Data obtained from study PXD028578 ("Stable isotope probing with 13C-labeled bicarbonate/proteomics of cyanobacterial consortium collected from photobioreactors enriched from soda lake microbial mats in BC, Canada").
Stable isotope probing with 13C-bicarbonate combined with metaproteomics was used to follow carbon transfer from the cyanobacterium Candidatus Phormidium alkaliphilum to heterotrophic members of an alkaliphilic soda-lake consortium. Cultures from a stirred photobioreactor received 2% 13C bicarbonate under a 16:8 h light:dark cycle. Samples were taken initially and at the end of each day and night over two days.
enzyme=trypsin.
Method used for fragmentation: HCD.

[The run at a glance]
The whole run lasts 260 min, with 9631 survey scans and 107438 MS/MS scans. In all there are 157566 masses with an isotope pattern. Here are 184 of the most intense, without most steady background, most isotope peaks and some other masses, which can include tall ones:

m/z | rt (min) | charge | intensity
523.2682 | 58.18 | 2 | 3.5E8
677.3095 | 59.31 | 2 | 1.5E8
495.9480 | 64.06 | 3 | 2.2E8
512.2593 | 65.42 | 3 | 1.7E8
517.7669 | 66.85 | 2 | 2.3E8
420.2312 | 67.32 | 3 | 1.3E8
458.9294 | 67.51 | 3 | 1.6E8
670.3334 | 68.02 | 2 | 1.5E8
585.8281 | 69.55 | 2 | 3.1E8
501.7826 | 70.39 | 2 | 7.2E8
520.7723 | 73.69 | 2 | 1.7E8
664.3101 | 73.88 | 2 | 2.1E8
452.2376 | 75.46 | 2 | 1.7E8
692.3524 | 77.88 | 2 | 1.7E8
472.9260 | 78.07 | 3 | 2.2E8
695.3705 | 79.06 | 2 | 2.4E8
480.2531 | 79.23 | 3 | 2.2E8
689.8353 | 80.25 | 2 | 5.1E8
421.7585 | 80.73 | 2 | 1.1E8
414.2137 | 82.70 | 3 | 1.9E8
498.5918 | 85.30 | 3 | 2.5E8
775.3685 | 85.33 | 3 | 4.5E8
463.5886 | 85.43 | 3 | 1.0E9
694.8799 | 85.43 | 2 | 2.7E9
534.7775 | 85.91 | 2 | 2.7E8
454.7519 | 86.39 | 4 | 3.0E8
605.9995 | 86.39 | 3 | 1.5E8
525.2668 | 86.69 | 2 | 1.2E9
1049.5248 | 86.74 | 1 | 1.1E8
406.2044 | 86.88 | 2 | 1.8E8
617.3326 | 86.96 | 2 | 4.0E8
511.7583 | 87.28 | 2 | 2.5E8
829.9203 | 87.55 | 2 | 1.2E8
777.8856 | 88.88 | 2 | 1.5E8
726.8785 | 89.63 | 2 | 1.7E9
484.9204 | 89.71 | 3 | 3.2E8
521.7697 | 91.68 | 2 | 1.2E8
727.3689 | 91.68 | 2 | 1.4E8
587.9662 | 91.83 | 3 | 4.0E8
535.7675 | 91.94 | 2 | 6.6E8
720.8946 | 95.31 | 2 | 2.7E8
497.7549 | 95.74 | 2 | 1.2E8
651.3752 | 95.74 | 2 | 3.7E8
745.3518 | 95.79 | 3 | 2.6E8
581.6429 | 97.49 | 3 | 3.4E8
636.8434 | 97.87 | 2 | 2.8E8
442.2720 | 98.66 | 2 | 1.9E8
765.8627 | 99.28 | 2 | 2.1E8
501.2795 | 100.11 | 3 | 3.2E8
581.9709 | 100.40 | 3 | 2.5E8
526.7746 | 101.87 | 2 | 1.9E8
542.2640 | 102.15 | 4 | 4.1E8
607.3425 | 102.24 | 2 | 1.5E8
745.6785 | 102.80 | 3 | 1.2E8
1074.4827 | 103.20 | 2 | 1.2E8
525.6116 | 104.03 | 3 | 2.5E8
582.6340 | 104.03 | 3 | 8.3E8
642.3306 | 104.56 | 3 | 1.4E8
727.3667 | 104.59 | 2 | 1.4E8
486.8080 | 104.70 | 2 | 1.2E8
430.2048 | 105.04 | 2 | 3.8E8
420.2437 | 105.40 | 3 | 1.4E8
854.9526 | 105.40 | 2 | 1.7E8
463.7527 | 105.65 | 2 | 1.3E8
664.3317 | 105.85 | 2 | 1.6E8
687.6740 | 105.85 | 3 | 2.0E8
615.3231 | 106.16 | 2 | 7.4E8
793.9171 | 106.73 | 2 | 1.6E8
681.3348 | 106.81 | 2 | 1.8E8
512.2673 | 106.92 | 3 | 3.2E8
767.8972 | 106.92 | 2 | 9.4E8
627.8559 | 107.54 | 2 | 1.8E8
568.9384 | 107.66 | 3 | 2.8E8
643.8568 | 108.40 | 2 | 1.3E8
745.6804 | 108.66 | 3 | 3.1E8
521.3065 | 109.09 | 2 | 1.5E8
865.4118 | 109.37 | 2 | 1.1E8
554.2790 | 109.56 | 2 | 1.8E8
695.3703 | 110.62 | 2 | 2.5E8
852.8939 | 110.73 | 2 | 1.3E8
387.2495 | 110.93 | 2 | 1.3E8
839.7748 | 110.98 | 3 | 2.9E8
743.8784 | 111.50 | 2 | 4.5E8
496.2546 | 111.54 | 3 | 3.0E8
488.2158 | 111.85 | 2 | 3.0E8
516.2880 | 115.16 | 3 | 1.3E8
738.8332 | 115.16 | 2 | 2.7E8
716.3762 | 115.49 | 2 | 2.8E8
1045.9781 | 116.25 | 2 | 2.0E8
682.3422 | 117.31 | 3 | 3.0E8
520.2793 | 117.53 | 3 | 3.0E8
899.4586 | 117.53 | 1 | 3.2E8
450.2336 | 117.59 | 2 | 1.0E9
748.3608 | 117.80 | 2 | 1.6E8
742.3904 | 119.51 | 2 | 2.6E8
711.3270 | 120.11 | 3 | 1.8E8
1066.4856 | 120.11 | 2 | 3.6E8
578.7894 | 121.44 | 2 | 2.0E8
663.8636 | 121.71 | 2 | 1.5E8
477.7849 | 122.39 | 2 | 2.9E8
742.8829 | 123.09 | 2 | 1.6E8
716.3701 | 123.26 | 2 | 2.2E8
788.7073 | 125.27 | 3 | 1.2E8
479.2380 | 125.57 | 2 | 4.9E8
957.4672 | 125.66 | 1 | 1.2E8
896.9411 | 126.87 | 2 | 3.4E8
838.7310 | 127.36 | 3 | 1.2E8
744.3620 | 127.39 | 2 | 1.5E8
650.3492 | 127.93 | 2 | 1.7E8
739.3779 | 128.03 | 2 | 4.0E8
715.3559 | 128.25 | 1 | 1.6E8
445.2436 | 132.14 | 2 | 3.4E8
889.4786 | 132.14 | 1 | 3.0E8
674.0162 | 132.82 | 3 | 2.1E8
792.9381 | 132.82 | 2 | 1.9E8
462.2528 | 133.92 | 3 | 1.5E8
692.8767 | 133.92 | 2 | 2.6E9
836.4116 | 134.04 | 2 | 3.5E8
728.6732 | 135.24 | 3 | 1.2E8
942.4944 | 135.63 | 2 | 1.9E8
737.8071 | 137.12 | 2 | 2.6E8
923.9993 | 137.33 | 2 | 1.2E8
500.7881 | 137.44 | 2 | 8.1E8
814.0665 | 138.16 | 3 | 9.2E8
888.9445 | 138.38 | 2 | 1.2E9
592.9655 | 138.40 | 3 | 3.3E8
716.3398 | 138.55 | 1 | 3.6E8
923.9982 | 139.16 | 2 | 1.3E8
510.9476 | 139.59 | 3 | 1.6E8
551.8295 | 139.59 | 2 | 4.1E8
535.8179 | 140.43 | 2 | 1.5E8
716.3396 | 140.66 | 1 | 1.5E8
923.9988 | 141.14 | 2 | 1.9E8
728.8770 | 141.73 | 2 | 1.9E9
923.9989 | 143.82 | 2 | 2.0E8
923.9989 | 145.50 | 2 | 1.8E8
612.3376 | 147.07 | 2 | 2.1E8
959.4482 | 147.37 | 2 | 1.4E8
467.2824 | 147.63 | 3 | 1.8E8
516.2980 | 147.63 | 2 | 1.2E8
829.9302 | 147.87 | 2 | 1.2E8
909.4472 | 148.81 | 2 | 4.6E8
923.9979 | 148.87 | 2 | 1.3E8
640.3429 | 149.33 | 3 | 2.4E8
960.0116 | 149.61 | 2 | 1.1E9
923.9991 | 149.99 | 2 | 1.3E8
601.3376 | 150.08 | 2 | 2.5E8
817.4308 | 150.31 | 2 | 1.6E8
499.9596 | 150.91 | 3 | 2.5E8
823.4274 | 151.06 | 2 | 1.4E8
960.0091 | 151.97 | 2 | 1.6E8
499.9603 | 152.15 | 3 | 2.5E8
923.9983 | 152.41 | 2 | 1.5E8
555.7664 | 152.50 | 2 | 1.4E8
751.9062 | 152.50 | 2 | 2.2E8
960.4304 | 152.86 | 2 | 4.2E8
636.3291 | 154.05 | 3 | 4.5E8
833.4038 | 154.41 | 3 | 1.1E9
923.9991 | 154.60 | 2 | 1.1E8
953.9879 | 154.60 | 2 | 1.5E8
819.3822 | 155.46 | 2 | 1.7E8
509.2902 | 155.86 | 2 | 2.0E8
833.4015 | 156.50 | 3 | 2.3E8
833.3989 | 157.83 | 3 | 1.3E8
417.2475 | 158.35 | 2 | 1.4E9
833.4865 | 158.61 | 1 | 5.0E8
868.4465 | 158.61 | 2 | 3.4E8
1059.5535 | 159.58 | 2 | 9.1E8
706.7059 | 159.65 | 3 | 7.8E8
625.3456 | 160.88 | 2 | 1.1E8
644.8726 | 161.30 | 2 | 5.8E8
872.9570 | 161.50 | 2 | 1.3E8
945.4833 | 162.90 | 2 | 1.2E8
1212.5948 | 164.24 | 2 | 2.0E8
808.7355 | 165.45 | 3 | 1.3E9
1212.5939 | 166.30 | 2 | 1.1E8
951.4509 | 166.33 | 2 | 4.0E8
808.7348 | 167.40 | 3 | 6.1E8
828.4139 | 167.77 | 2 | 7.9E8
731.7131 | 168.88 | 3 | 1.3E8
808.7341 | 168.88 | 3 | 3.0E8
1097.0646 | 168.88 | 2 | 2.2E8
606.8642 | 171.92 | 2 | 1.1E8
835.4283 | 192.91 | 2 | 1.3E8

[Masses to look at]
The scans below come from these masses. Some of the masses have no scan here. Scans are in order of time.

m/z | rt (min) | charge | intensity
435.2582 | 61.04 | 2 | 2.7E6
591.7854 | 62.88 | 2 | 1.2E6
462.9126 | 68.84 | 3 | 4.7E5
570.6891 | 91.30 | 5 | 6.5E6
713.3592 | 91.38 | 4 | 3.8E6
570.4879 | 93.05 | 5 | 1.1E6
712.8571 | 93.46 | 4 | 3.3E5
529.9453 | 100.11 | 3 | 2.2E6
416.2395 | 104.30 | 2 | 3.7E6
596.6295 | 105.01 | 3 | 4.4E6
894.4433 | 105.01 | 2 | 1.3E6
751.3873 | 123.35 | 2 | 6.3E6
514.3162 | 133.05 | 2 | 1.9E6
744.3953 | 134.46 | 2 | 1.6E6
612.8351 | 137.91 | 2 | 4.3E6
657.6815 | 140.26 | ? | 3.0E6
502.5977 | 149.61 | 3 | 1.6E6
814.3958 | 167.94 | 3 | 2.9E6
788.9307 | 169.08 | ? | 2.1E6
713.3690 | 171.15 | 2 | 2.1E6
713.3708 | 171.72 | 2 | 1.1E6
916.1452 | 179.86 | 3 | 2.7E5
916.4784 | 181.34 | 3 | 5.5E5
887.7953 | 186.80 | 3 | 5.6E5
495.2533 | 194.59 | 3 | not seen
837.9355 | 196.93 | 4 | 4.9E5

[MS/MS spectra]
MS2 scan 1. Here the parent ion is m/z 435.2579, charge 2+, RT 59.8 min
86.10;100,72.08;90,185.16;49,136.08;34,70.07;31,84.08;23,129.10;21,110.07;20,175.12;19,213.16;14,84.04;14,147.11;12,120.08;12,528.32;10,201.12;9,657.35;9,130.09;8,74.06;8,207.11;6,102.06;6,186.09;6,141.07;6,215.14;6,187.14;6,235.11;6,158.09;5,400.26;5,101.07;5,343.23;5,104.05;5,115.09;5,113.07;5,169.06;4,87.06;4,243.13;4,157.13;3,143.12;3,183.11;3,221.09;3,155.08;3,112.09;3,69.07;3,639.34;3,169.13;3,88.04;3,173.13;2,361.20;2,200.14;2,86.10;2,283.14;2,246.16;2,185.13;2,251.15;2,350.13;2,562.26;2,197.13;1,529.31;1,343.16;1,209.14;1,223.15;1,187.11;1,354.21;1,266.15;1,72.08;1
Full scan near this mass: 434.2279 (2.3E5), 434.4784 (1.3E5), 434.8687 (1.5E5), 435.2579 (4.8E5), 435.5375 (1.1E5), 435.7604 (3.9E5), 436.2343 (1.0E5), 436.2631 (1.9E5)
Fragment annotation: imm(P) = 70.07; imm(V) = 72.08; imm(E-H2O) = 84.04; imm(K-NH3) = 84.08; imm(L/I) = 86.10; imm(E) = 102.06; y1-H2O = 129.10; y1-NH3 = 130.09; y1 = 147.11; int GP = 155.08; int PV-CO = 169.13; a2 = 185.16; int GAG = 186.09; int PV = 197.13; b2 = 213.16; int LE-CO = 215.14; int LE = 243.13; int GAGP = 283.14; y3 = 343.23; y4 = 400.26; y6 = 528.32; y7-H2O = 639.34; y7 = 657.35
Hits:
* VLEGAGPVK [98%]

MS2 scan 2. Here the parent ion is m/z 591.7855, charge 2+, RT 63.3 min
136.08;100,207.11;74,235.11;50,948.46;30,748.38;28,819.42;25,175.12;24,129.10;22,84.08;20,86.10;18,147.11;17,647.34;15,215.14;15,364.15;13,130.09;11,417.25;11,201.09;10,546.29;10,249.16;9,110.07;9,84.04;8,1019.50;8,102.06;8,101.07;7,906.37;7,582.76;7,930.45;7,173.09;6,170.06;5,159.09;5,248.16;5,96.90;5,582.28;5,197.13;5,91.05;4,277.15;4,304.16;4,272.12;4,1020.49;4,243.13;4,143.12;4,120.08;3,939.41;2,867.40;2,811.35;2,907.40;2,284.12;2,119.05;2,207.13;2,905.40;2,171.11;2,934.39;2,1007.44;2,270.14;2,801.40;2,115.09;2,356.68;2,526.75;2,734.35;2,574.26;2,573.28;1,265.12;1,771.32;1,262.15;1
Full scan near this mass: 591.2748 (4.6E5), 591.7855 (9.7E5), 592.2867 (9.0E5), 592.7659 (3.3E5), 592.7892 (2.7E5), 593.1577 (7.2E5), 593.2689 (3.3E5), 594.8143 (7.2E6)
Fragment annotation: imm(E-H2O) = 84.04; imm(L/I) = 86.10; imm(E) = 102.06; imm(Y) = 136.08; int AT = 173.09; y1 = 175.12; int AE = 201.09; a2 = 207.11; int EI-CO = 215.14; b2 = 235.11; int EI = 243.13; int AEA = 272.12; y2 = 304.16; b3 = 364.15; y3 = 417.25; y4 = 546.29; y5 = 647.34; y6 = 748.38; y7-H2O = 801.40; y7 = 819.42; y8-H2O = 930.45; y8 = 948.46; y9 = 1019.50
Hits:
* YAEATTEIER [99%]

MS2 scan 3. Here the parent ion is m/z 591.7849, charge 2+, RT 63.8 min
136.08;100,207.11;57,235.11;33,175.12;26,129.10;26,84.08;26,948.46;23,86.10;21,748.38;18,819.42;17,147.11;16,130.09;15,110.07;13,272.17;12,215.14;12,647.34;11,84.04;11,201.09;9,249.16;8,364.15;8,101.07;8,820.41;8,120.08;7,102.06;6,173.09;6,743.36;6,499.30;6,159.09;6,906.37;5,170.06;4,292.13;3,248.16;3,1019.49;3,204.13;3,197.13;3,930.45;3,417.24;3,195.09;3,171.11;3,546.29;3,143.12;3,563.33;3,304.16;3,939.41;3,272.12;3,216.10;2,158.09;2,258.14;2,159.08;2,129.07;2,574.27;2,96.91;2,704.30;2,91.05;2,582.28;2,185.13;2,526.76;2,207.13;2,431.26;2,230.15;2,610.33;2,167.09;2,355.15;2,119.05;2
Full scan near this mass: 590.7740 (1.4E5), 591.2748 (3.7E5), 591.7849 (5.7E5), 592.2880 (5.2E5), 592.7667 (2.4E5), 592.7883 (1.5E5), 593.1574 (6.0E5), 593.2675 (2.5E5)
The same precursor as scan 2. The peaks in common include that scan's y1, y2, y3, y4, y5, y6, y7 and y8.
Fragment annotation: imm(E-H2O) = 84.04; imm(L/I) = 86.10; imm(E) = 102.06; imm(Y) = 136.08; y1-NH3 = 158.09; int AT = 173.09; y1 = 175.12; int AE = 201.09; a2 = 207.11; b2 = 235.11; int AEA = 272.12; y2 = 304.16; b3 = 364.15; y3 = 417.24; y4 = 546.29; y5 = 647.34; y6 = 748.38; y7 = 819.42; y8-H2O = 930.45; y8 = 948.46
Hits:
* YAEATTEIER [99%]

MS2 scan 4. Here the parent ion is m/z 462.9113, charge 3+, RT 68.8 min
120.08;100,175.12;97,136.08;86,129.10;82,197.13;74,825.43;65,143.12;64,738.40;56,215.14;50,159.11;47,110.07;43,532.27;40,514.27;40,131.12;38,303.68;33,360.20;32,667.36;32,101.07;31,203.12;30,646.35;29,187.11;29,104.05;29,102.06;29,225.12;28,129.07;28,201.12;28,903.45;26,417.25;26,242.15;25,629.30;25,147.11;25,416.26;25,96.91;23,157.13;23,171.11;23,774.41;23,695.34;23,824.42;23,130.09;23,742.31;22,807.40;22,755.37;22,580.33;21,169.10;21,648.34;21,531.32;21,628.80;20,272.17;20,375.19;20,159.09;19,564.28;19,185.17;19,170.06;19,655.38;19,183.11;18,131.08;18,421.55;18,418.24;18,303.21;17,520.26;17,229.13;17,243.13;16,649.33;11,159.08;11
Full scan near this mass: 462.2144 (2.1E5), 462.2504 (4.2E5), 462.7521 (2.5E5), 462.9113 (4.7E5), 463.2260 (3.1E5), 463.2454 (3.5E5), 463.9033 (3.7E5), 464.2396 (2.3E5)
Fragment annotation: imm(Q) = 101.07; imm(E) = 102.06; y1-H2O = 129.10; y1-NH3 = 130.09; y1 = 147.11; b2-NH3 = 225.12; b2 = 242.15; y2 = 303.21; y3 = 418.24; y4 = 531.32; y9-H2O^2 = 564.28; y10-NH3^2 = 628.80; y10-NH3^2 iso1 = 629.30; y5 = 646.35; y6 = 774.41; y7 = 903.45
Hits:
* LQELEQDIDRK [90%]

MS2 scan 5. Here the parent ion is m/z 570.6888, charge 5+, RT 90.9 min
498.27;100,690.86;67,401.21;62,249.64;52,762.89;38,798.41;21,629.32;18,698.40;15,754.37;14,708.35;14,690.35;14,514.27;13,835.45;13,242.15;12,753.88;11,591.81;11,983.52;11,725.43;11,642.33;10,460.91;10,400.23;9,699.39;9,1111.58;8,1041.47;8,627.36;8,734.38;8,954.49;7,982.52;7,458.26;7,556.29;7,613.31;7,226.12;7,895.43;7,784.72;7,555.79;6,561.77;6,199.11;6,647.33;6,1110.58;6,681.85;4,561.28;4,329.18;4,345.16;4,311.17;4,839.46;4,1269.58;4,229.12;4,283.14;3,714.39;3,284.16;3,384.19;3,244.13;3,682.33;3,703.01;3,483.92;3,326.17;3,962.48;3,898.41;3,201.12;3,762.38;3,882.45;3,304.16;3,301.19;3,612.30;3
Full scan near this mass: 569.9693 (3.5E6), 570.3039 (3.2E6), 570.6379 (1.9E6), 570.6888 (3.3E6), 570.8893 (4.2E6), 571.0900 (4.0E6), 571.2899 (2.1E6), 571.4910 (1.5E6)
Fragment annotation: b2 = 201.12; y4^2 = 249.64; y2 = 304.16; int PID = 326.17; y3-NH3 = 384.19; y3 = 401.21; b4 = 458.26; y4 = 498.27; b6-NH3 = 612.30; b6 = 629.32; b19^3 = 708.35; b8 = 839.46; b9 = 954.49
Hits:
* SLKEGNPIDKPIYNHETGELDPPER as its M+1 isotope [85%]

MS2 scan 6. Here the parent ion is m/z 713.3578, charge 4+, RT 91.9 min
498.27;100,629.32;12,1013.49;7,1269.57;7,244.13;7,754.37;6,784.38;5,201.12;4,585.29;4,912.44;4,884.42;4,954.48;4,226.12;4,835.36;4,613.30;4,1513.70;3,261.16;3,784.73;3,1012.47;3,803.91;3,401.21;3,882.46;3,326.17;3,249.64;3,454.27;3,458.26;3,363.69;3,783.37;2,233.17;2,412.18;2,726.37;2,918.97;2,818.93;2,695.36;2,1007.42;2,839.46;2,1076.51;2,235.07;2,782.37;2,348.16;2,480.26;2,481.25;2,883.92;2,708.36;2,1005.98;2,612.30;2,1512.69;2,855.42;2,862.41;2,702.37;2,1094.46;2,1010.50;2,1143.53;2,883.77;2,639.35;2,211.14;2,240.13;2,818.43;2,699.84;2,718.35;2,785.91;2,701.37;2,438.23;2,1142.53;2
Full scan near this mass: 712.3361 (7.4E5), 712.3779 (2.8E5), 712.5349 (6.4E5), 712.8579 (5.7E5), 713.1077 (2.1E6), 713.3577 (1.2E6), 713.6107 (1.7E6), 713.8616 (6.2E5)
Fragment annotation: b2 = 201.12; int PI = 211.14; int DK = 244.13; y4^2 = 249.64; int PID = 326.17; b7^2 = 363.69; y3 = 401.21; int PIDK = 454.27; b4 = 458.26; y4-H2O = 480.26; y4-NH3 = 481.25; y4 = 498.27; b6-NH3 = 612.30; y5 = 613.30; b6 = 629.32; b7-H2O = 708.36; b7 = 726.37; b21^3 = 784.73; b14^2 = 785.91; b8 = 839.46; y7 = 855.42; y23^3 = 883.77; y15^2 = 884.42; y8 = 912.44; b16^2 = 918.97; b9 = 954.48; y17^2 = 1005.98; y9 = 1013.49; y10 = 1142.53
Hits:
* SLKEGNPIDKPIYN[+0.9840]HETGELDPPER as its M+1 isotope [75%]
* SLKEGNPIDKPIYNHETGELDPPER as its M+2 isotope [15%]
The 1 Da shift has two readings: isotope or deamidation.

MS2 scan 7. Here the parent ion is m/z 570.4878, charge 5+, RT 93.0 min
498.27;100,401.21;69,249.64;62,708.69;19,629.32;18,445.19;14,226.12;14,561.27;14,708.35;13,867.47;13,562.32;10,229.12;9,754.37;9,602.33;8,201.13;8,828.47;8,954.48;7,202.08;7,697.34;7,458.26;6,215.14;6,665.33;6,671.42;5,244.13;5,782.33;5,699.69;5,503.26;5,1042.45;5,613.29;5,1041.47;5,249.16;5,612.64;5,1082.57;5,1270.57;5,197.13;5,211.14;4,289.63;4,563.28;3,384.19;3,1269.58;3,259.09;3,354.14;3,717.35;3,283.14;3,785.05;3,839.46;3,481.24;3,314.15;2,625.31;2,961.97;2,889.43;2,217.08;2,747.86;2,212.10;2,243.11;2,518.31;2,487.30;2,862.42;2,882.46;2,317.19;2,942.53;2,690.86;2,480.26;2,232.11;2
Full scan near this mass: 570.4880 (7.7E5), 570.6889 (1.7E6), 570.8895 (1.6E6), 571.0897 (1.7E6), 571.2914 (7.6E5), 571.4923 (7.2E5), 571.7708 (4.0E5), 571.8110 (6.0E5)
Fragment annotation: b2 = 201.13; int PI = 211.14; int NP = 212.10; int ID = 229.12; int DK = 244.13; y4^2 = 249.64; y3-NH3 = 384.19; y3 = 401.21; b4 = 458.26; y4-H2O = 480.26; y4-NH3 = 481.24; y4 = 498.27; b16^3 = 612.64; y5 = 613.29; b6 = 629.32; b18^3 = 665.33; b19^3 = 708.35; b19^3 iso1 = 708.69; b8 = 839.46; b9 = 954.48; b10 = 1082.57
Hits:
* SLKEGNPIDKPIYNHETGELDPPER [99%]

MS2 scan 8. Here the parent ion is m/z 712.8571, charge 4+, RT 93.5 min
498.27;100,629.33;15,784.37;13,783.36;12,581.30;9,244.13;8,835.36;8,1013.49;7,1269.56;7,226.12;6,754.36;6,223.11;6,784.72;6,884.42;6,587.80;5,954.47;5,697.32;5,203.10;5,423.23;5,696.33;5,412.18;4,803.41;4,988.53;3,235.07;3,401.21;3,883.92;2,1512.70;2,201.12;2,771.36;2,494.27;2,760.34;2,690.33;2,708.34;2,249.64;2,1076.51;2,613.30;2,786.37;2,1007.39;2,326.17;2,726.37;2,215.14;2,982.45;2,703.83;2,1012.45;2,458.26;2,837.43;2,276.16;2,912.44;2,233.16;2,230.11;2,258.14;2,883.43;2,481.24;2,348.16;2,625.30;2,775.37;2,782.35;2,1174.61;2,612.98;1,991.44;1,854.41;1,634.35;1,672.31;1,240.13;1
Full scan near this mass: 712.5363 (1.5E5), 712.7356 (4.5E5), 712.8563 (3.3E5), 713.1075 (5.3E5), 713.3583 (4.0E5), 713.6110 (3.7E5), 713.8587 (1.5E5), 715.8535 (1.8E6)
The same neutral mass as scan 7, at another charge and at about the same time. Shared peaks include scan 7's b4, b6, b9, b19^3, y3, y4, y4^2 and y5.
Fragment annotation: b2 = 201.12; int DK = 244.13; y4^2 = 249.64; b5^2 = 258.14; int PID = 326.17; y3 = 401.21; b4 = 458.26; y4-NH3 = 481.24; y4 = 498.27; b11-H2O^2 = 581.30; y5 = 613.30; int PIYNH = 625.30; b6 = 629.33; y12^2 = 697.32; b19^3 = 708.34; b7 = 726.37; y23^3 = 883.43; y15^2 = 883.92; y8 = 912.44; b9 = 954.47; y9 = 1013.49
Hits:
* SLKEGNPIDKPIYNHETGELDPPER [99%]

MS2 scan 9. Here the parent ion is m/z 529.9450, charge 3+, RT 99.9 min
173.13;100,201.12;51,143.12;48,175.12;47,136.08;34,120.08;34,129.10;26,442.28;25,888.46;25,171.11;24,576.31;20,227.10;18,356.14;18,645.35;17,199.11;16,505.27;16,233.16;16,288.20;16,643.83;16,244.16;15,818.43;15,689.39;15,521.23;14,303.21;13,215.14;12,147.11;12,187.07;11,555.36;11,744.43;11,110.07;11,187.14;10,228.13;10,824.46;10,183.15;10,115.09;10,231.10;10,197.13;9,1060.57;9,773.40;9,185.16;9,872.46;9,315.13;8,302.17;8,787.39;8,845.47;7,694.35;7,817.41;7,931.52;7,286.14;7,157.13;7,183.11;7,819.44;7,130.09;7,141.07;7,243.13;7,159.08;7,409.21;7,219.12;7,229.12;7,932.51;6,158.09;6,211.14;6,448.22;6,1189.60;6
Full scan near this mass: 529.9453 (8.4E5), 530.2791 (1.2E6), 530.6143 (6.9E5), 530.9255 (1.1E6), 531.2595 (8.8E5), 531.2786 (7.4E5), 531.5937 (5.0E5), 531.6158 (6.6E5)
Fragment annotation: y1-H2O = 129.10; y1-NH3 = 130.09; y1 = 147.11; a2 = 173.13; b2-H2O = 183.11; b2 = 201.12; b3 = 302.17; y2 = 303.21; int PEE = 356.14; y4 = 505.27; y5 = 576.31; y11^2 = 643.83; y6 = 689.39; y12^2 = 694.35; y7 = 818.43; y8 = 931.52; y9 = 1060.57; y10 = 1189.60
Hits:
* SLTPEELELASDRK [99%]

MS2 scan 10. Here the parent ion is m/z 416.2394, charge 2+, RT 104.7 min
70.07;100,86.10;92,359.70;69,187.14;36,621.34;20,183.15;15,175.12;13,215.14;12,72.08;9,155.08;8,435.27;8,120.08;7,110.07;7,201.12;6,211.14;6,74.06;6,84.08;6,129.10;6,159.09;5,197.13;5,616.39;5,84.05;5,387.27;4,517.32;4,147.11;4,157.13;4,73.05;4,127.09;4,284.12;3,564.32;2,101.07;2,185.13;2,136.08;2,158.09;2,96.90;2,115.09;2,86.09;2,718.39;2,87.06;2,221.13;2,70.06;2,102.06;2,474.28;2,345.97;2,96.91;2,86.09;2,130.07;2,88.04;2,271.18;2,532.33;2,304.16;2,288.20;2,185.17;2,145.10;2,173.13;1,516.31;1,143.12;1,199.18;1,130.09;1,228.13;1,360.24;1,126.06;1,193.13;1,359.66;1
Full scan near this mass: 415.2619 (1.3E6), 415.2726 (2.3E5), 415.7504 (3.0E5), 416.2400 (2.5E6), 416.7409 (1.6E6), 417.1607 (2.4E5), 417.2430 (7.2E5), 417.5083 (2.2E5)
Fragment annotation: imm(P) = 70.07; imm(E-H2O) = 84.05; imm(L/I) = 86.10; imm(E) = 102.06; imm(F) = 120.08; int PG-CO = 127.09; int PG = 155.08; y1-NH3 = 158.09; y1 = 175.12; a2 = 183.15; b2-H2O = 193.13; b2 = 211.14; y2-NH3 = 271.18; int PGE = 284.12; y2 = 288.20; y6^2 = 359.70; y3 = 435.27; y4 = 564.32; y5 = 621.34; y6 = 718.39
Hits:
* LPGEFLR [99%]

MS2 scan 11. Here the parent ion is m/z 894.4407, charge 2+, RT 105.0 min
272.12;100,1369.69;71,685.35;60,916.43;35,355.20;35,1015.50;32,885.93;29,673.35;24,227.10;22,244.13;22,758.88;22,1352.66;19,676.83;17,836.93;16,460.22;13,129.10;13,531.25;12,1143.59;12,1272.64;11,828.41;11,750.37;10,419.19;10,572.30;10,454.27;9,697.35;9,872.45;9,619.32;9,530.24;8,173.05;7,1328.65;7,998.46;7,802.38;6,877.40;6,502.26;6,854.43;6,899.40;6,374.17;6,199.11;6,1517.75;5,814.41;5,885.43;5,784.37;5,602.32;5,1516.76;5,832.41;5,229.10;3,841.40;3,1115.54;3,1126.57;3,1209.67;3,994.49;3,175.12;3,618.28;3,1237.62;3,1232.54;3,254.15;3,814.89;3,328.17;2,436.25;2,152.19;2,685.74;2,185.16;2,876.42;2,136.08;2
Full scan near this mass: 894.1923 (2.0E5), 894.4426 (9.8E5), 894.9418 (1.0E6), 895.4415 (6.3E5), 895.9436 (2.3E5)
Fragment annotation: b2 = 173.05; int PE-CO = 199.11; int PE = 227.10; int PM = 229.10; a3 = 244.13; b3 = 272.12; int PMV = 328.17; int PEK = 355.20; int FPE = 374.17; b4 = 419.19; int PEKV = 454.27; y4 = 460.22; int FPEK = 502.26; y10^2 = 572.30; y6 = 673.35; y12-NH3^2 = 676.83; y12^2 = 685.35; int PEKVNE = 697.35; y13-NH3^2 = 750.37; y13^2 = 758.88; y7-H2O = 784.37; y7 = 802.38; b15^2 = 828.41; y15^2 = 836.93; b8 = 872.45; prec-NH3^2 = 885.93; y8-NH3 = 899.40; y8 = 916.43; y9 = 1015.50; b10 = 1115.54; y10-NH3 = 1126.57; y10 = 1143.59; y11 = 1272.64; b12 = 1328.65; y12-NH3 = 1352.66; y12 = 1369.69; y13 = 1516.76; y13 iso1 = 1517.75
Hits:
* DGVFPEKVNEGRPMVN [99%]

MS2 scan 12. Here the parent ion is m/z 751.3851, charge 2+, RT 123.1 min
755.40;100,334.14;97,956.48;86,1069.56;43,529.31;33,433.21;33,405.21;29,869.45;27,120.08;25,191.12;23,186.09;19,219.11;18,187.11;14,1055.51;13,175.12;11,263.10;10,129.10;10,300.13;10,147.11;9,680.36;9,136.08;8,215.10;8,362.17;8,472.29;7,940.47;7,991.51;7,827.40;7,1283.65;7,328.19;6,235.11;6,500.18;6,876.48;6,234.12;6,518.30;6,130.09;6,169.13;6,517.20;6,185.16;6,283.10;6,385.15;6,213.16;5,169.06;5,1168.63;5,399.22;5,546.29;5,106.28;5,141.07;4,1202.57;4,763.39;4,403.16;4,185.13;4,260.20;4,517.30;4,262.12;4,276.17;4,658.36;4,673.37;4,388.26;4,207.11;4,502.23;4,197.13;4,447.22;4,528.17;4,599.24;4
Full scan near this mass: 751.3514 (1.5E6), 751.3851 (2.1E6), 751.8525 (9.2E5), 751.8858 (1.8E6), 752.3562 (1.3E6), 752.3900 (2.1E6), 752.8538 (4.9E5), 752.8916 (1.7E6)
Fragment annotation: imm(F) = 120.08; int PV-CO = 169.13; y1 = 175.12; int VI-CO = 185.16; int DV-CO = 187.11; a2 = 191.12; int PV = 197.13; int VI = 213.16; int DV = 215.10; b2 = 219.11; int FD-CO = 235.11; int FD = 263.10; y2 = 276.17; int DVI = 328.19; b3 = 334.14; int FDV = 362.17; a4 = 405.21; b4 = 433.21; y4 = 472.29; a5 = 518.30; y5 = 529.31; b5 = 546.29; y6 = 658.36; y7 = 755.40; b8-NH3 = 827.40; y8 = 869.45; y9 = 956.48; y10 = 1069.56; y11 = 1168.63; y12 = 1283.65
Hits:
* AFDVISNPQ[+0.9840]GPVTR [99%]

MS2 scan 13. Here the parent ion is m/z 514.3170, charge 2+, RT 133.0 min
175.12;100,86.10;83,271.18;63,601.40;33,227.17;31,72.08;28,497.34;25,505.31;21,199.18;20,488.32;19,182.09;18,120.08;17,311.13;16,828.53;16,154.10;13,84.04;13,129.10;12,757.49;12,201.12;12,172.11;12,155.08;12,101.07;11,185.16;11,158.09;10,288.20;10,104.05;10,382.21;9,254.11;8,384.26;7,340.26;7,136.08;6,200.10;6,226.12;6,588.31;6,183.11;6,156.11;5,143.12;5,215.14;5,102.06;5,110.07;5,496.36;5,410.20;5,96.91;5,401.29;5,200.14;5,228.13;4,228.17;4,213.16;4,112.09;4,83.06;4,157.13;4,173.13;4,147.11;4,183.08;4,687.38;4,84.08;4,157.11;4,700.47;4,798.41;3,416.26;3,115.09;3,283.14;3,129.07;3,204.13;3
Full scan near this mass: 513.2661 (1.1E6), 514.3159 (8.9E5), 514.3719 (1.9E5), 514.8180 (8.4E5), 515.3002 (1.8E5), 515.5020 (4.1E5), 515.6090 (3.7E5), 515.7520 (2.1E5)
Fragment annotation: imm(V) = 72.08; imm(Q-NH3) = 84.04; imm(L/I) = 86.10; a1 = 101.07; imm(R-NH3) = 112.09; int AG = 129.07; y1-H2O = 157.11; y1-NH3 = 158.09; a2 = 172.11; int LS-CO = 173.13; y1 = 175.12; b2-H2O = 182.09; b2-NH3 = 183.08; int LS-H2O = 183.11; int VL-CO = 185.16; int LL-CO = 199.18; b2 = 200.10; int LS = 201.12; int VL = 213.16; int LL = 227.17; int AGV = 228.13; b3-NH3 = 254.11; y2-NH3 = 271.18; y2 = 288.20; b4-NH3 = 311.13; y3-NH3 = 384.26; y3 = 401.29; b5-NH3 = 410.20; y4 = 488.32; prec-H2O^2 = 505.31; y5 = 601.40; y6 = 700.47; y7 = 757.49; y8 = 828.53
Hits:
* QAAGVLSLLR [99%]

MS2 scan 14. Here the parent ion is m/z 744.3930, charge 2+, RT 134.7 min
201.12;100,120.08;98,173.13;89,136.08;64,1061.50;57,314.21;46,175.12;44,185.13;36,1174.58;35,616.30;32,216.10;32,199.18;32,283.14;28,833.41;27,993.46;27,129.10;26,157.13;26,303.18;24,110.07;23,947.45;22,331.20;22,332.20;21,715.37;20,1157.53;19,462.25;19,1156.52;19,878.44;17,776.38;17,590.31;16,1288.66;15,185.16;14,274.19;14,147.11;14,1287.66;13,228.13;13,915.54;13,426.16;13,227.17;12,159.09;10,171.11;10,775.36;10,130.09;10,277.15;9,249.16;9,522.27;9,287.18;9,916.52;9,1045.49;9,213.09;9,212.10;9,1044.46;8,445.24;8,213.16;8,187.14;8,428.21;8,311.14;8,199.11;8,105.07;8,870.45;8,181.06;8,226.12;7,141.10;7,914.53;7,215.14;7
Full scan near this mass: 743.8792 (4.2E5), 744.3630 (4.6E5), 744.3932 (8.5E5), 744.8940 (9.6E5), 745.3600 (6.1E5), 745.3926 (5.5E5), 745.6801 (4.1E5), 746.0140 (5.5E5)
Fragment annotation: imm(W) = 159.09; a2 = 173.13; y1 = 175.12; b2 = 201.12; y2 = 274.19; b3 = 314.21; y4 = 462.25; y5 = 590.31; y6 = 776.38; y7 = 833.41; y8 = 947.45; y9-NH3 = 1044.46; y9 = 1061.50; y10 = 1174.58; y11 = 1287.66; y11 iso1 = 1288.66
Hits:
* TVIINNGWQGMVR [99%]

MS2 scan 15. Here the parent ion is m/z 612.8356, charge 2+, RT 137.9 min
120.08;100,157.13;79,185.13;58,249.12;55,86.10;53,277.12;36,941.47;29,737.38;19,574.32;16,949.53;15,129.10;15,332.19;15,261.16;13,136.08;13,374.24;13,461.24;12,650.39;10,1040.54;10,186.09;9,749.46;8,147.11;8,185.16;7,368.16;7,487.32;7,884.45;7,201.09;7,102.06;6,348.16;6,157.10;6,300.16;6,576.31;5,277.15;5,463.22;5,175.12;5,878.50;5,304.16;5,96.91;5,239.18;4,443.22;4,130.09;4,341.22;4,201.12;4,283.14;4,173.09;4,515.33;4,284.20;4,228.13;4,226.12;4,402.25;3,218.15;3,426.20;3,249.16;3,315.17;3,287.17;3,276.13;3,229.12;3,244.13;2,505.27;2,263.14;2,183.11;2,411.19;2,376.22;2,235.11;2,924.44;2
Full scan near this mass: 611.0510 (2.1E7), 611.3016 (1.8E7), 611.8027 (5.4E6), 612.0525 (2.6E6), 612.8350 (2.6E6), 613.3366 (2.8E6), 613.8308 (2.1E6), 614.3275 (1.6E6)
Fragment annotation: imm(L/I) = 86.10; imm(E) = 102.06; imm(F) = 120.08; y1-H2O = 129.10; y1-NH3 = 130.09; imm(Y) = 136.08; y1 = 147.11; int VG = 157.10; a2 = 157.13; b2 = 185.13; y2-NH3 = 201.12; y2 = 218.15; int YL-CO = 249.16; int YL = 277.15; b3 = 284.20; int VGF = 304.16; y3-NH3 = 315.17; y3 = 332.19; b4 = 341.22; int GFY = 368.16; y4-H2O = 443.22; y4 = 461.24; y5 = 574.32; y6 = 737.38; y7 = 884.45; y8-NH3 = 924.44; y8 = 941.47; y9 = 1040.54
Hits:
* ALVGFYLENAK [99%]
Likely also present: FEAEVYILNK/2 at m/z 613.33, with y2 = 261.16; b2 = 277.12; b3 = 348.16; y3 = 374.24; y4 = 487.32; y5 = 650.39; y6 = 749.46; y7 = 878.50; y8 = 949.53

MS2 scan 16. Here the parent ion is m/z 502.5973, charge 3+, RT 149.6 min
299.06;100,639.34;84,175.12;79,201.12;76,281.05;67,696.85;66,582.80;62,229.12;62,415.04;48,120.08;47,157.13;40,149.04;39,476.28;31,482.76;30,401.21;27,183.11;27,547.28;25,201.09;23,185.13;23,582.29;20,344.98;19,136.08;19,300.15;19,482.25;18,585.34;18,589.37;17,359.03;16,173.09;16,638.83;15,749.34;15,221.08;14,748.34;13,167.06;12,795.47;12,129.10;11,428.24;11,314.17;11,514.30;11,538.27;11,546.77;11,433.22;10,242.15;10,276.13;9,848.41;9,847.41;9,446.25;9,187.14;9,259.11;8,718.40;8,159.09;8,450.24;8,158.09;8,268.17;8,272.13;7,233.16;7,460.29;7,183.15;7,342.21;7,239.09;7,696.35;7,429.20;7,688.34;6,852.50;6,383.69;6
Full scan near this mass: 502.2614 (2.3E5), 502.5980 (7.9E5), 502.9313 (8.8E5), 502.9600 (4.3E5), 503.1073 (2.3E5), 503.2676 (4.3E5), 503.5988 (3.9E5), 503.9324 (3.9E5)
Fragment annotation: imm(Y) = 136.08; y1-NH3 = 158.09; y1 = 175.12; a2 = 201.12; b2 = 229.12; b3 = 342.21; y7^2 = 482.76; y8-H2O^2 = 538.27; y8^2 = 547.28; y9^2 = 582.80; y10^2 = 639.34
Hits:
* VQ[+0.9840]IAEEYRNNLR [75%]
* IDIAEVVGFDRDR as its M+1 isotope [5%]
More than one peptide fits the precursor and some of the fragments.

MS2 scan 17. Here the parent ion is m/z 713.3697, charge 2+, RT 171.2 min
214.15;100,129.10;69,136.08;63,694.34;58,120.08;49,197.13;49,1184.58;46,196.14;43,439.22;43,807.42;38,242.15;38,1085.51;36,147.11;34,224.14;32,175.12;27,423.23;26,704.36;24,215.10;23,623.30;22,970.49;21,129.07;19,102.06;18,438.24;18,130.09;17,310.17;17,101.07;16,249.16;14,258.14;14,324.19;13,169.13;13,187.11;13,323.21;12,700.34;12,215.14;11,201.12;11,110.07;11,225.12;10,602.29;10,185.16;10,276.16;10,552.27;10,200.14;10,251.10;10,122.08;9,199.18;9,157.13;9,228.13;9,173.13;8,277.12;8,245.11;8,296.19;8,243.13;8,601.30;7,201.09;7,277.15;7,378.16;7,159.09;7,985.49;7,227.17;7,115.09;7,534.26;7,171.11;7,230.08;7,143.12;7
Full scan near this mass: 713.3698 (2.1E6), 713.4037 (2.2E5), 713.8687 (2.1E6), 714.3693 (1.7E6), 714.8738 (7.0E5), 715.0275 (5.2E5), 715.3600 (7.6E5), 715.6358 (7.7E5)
Fragment annotation: a1 = 101.07; imm(E) = 102.06; imm(F) = 120.08; y1-H2O = 129.10; y1-NH3 = 130.09; imm(Y) = 136.08; y1 = 147.11; int VD-CO = 187.11; int AE = 201.09; a2 = 214.15; int VD = 215.10; b2-H2O = 224.14; b2-NH3 = 225.12; b2 = 242.15; int YI-CO = 249.16; y2-H2O = 258.14; y2 = 276.16; int EF = 277.12; int YI = 277.15; b3-H2O = 323.21; b3-NH3 = 324.19; int VDY = 378.16; y3 = 423.23; b4-H2O = 438.24; b4-NH3 = 439.22; y4-H2O = 534.26; y4 = 552.27; b5-H2O = 601.30; b5-NH3 = 602.29; y5 = 623.30; y6 = 694.34; prec-H2O^2 = 704.36; y7 = 807.42; y8 = 970.49; b9-H2O = 985.49; y9 = 1085.51; y10 = 1184.58
Hits:
* QIVDYIAAEFEK [99%]

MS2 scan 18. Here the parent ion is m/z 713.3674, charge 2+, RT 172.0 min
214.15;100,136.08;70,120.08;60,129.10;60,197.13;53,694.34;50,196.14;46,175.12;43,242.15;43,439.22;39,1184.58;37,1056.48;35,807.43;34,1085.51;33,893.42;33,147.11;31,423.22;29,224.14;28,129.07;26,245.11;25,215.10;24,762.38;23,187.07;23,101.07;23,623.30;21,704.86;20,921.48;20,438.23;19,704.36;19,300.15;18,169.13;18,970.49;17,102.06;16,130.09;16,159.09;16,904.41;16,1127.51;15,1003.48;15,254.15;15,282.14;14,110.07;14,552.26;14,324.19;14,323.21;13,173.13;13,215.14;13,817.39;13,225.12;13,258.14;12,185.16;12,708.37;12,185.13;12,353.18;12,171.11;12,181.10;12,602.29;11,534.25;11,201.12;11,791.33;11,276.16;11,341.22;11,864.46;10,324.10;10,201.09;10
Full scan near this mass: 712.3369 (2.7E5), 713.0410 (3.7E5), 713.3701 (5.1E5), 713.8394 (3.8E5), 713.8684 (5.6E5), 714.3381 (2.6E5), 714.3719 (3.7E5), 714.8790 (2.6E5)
The same precursor as scan 17. Recurring here: scan 17's y3, y4, y5, y6, y7, y8, y9 and y10.
Fragment annotation: a1 = 101.07; imm(E) = 102.06; imm(F) = 120.08; y1-H2O = 129.10; y1-NH3 = 130.09; imm(Y) = 136.08; y1 = 147.11; int IA = 185.13; int AE = 201.09; a2 = 214.15; int VD = 215.10; b2-H2O = 224.14; b2-NH3 = 225.12; b2 = 242.15; y2-H2O = 258.14; y2 = 276.16; b3-H2O = 323.21; b3-NH3 = 324.19; b3 = 341.22; y3 = 423.22; b4-H2O = 438.23; b4-NH3 = 439.22; y4-H2O = 534.25; y4 = 552.26; b5-NH3 = 602.29; y5 = 623.30; y6 = 694.34; prec-H2O^2 = 704.36; prec-H2O^2 iso1 = 704.86; y7 = 807.43; y8 = 970.49; y9 = 1085.51; y10 = 1184.58
Hits:
* QIVDYIAAEFEK [99%]

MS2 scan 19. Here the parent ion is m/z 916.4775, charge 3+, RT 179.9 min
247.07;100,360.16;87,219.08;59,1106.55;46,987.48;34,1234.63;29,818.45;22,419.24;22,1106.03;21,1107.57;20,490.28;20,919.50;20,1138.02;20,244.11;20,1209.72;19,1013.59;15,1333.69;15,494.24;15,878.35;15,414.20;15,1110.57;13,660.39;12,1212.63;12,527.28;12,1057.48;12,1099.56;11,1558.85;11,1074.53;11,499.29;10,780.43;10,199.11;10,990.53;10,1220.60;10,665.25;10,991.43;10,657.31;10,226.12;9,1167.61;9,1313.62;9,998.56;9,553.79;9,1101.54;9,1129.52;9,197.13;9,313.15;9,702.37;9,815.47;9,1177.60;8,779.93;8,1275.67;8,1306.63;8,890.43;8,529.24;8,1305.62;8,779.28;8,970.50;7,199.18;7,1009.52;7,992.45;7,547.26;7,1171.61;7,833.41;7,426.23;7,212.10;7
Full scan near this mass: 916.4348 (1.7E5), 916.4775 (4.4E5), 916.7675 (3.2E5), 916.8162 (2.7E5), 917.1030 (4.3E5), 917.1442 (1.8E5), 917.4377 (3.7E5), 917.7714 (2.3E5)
Fragment annotation: b2 = 199.11; b4 = 414.20; b5 = 527.28; y7 = 702.37; y15^2 = 779.93; y15^2 iso1 = 780.43; y8 = 815.47; y10 = 1013.59; y20^2 = 1110.57; y12 = 1209.72; y15 = 1558.85
Hits:
* TPSQIWQEAFPN[+0.9840]HPVVVLSGPNLSK as its M+1 isotope [75%]

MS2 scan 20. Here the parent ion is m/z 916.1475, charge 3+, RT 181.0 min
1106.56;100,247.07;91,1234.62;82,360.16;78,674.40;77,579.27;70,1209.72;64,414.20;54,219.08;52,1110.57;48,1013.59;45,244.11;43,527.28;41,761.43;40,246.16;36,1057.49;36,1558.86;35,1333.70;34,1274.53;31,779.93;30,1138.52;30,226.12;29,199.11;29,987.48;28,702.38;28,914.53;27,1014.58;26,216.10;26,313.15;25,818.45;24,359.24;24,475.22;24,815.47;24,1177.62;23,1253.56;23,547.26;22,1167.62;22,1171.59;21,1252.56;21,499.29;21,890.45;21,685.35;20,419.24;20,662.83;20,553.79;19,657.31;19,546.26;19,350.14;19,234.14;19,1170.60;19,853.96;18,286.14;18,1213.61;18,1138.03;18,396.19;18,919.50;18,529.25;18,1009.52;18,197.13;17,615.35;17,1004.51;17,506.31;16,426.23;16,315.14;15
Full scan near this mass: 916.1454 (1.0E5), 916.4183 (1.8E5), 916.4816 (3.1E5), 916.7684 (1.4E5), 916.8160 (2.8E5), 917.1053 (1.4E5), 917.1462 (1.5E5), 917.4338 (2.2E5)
Fragment annotation: b2 = 199.11; y2 = 234.14; b3 = 286.14; int PSQ = 313.15; int PN[+0.9840]H = 350.14; int FPN[+0.9840] = 360.16; b4-H2O = 396.19; b4 = 414.20; int PSQI = 426.23; a5 = 499.29; b5 = 527.28; y6 = 615.35; y7-NH3 = 685.35; y7 = 702.38; y15^2 = 779.93; y9 = 914.53; y10 = 1013.59; y20^2 = 1110.57; y12 = 1209.72; y15 = 1558.86
Hits:
* TPSQIWQEAFPN[+0.9840]HPVVVLSGPNLSK [95%]

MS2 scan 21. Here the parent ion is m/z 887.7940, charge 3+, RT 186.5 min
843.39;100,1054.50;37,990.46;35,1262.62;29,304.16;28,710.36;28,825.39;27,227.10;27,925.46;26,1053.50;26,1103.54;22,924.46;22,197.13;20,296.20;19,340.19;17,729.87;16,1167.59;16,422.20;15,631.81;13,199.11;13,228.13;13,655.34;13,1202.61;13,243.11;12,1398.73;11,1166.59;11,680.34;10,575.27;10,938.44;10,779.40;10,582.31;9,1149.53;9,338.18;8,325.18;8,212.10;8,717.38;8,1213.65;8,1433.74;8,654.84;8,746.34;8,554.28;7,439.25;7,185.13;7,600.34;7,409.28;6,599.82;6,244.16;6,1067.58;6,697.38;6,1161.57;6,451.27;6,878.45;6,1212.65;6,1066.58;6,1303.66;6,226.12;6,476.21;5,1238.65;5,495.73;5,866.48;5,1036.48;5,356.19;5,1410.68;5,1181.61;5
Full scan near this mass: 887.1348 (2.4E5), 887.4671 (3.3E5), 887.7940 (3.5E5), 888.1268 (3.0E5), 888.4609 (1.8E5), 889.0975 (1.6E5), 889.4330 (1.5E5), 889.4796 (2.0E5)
Fragment annotation: int PV = 197.13; b2 = 199.11; int PN = 212.10; int PQ = 226.12; int PE = 227.10; int NL = 228.13; int PVV = 296.20; y2 = 304.16; int PNL = 325.18; int LPVV = 409.28; y8^2 = 422.20; y4 = 476.21; y9^2 = 495.73; y5 = 575.27; b11^2 = 631.81; b12^2 = 680.34; b13^2 = 729.87; y7 = 746.34; b14^2 = 779.40; y8-H2O = 825.39; y8 = 843.39; b8 = 938.44; y9 = 990.46; y10 = 1103.54; b10 = 1149.53; y11 = 1202.61; b11 = 1262.62; y13 = 1398.73
Hits:
* TPETHPQFPNLPVVLFPGNVGDER as its M+1 isotope [99%]

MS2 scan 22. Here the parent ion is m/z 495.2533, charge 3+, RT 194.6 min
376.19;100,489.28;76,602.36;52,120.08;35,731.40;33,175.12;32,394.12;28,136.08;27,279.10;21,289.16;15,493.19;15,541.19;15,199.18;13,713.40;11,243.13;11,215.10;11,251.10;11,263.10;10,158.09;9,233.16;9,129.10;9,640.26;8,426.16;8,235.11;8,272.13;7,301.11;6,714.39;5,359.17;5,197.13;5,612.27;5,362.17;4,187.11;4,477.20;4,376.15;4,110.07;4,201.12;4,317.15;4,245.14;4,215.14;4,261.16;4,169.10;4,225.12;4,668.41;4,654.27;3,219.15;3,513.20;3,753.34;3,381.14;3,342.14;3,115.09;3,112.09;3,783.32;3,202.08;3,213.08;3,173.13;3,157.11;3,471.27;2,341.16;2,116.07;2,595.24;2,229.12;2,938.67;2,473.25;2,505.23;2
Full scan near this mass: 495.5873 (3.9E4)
Fragment annotation: imm(R-NH3) = 112.09; imm(F) = 120.08; imm(Y) = 136.08; y1-H2O = 157.11; y1-NH3 = 158.09; int IS-CO = 173.13; y1 = 175.12; a2 = 187.11; int IS = 201.12; int SN = 202.08; b2 = 215.10; int IE-CO = 215.14; int IE-H2O = 225.12; int FI-CO = 233.16; int DF-CO = 235.11; int IE = 243.13; y4^2 = 245.14; int DY-CO = 251.10; int FI = 261.16; int DF = 263.10; y2-NH3 = 272.13; int DY = 279.10; y2 = 289.16; y3-NH3 = 359.17; y3 = 376.19; int DYD = 394.12; int YDF = 426.16; y4-H2O = 471.27; y4 = 489.28; b4 = 493.19; int DFIE = 505.23; int DYDF = 541.19; y5 = 602.36; a5 = 612.27; b5 = 640.26; y6-H2O = 713.40; y6 = 731.40; b6 = 753.34
Hits:
* VDYDFIELISNR [99%]

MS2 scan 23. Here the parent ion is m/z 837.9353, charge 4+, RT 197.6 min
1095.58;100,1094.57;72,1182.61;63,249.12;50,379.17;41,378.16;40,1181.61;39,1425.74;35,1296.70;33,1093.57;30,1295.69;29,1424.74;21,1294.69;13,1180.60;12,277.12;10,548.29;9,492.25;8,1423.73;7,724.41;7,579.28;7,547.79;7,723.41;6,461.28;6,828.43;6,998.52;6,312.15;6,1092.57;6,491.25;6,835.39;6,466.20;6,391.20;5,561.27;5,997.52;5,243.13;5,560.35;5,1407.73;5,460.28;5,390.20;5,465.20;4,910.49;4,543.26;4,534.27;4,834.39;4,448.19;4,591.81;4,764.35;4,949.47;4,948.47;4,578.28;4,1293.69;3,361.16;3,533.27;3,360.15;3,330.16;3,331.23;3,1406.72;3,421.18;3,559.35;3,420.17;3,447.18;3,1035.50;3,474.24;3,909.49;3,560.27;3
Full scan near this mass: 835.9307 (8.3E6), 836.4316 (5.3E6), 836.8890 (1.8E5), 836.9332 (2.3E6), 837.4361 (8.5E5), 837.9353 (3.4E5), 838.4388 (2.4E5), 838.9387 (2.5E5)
Fragment annotation: none
Hits: none found

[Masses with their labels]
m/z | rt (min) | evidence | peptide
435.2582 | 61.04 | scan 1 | VLEGAGPVK
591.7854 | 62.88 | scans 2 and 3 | YAEATTEIER
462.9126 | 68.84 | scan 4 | LQELEQDIDRK
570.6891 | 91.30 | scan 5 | SLKEGNPIDKPIYNHETGELDPPER as its M+1 isotope
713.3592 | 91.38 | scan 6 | SLKEGNPIDKPIYN[+0.9840]HETGELDPPER as its M+1 isotope (uncertain)
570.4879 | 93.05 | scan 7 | SLKEGNPIDKPIYNHETGELDPPER
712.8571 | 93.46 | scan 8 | SLKEGNPIDKPIYNHETGELDPPER
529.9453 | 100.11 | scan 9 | SLTPEELELASDRK
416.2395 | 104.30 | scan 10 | LPGEFLR
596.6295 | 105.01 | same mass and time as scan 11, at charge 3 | DGVFPEKVNEGRPMVN
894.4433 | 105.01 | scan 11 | DGVFPEKVNEGRPMVN
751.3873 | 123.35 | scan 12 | AFDVISNPQ[+0.9840]GPVTR
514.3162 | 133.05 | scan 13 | QAAGVLSLLR
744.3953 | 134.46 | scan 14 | TVIINNGWQGMVR
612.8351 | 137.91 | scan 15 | ALVGFYLENAK
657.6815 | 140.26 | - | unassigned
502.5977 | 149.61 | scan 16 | VQ[+0.9840]IAEEYRNNLR (uncertain)
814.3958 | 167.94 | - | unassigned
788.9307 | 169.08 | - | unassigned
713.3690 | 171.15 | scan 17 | QIVDYIAAEFEK
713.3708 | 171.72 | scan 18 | QIVDYIAAEFEK
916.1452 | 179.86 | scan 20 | TPSQIWQEAFPN[+0.9840]HPVVVLSGPNLSK
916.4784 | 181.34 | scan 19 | TPSQIWQEAFPN[+0.9840]HPVVVLSGPNLSK as its M+1 isotope (uncertain)
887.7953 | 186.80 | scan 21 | TPETHPQFPNLPVVLFPGNVGDER as its M+1 isotope
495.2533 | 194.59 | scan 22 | VDYDFIELISNR
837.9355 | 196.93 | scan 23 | unassigned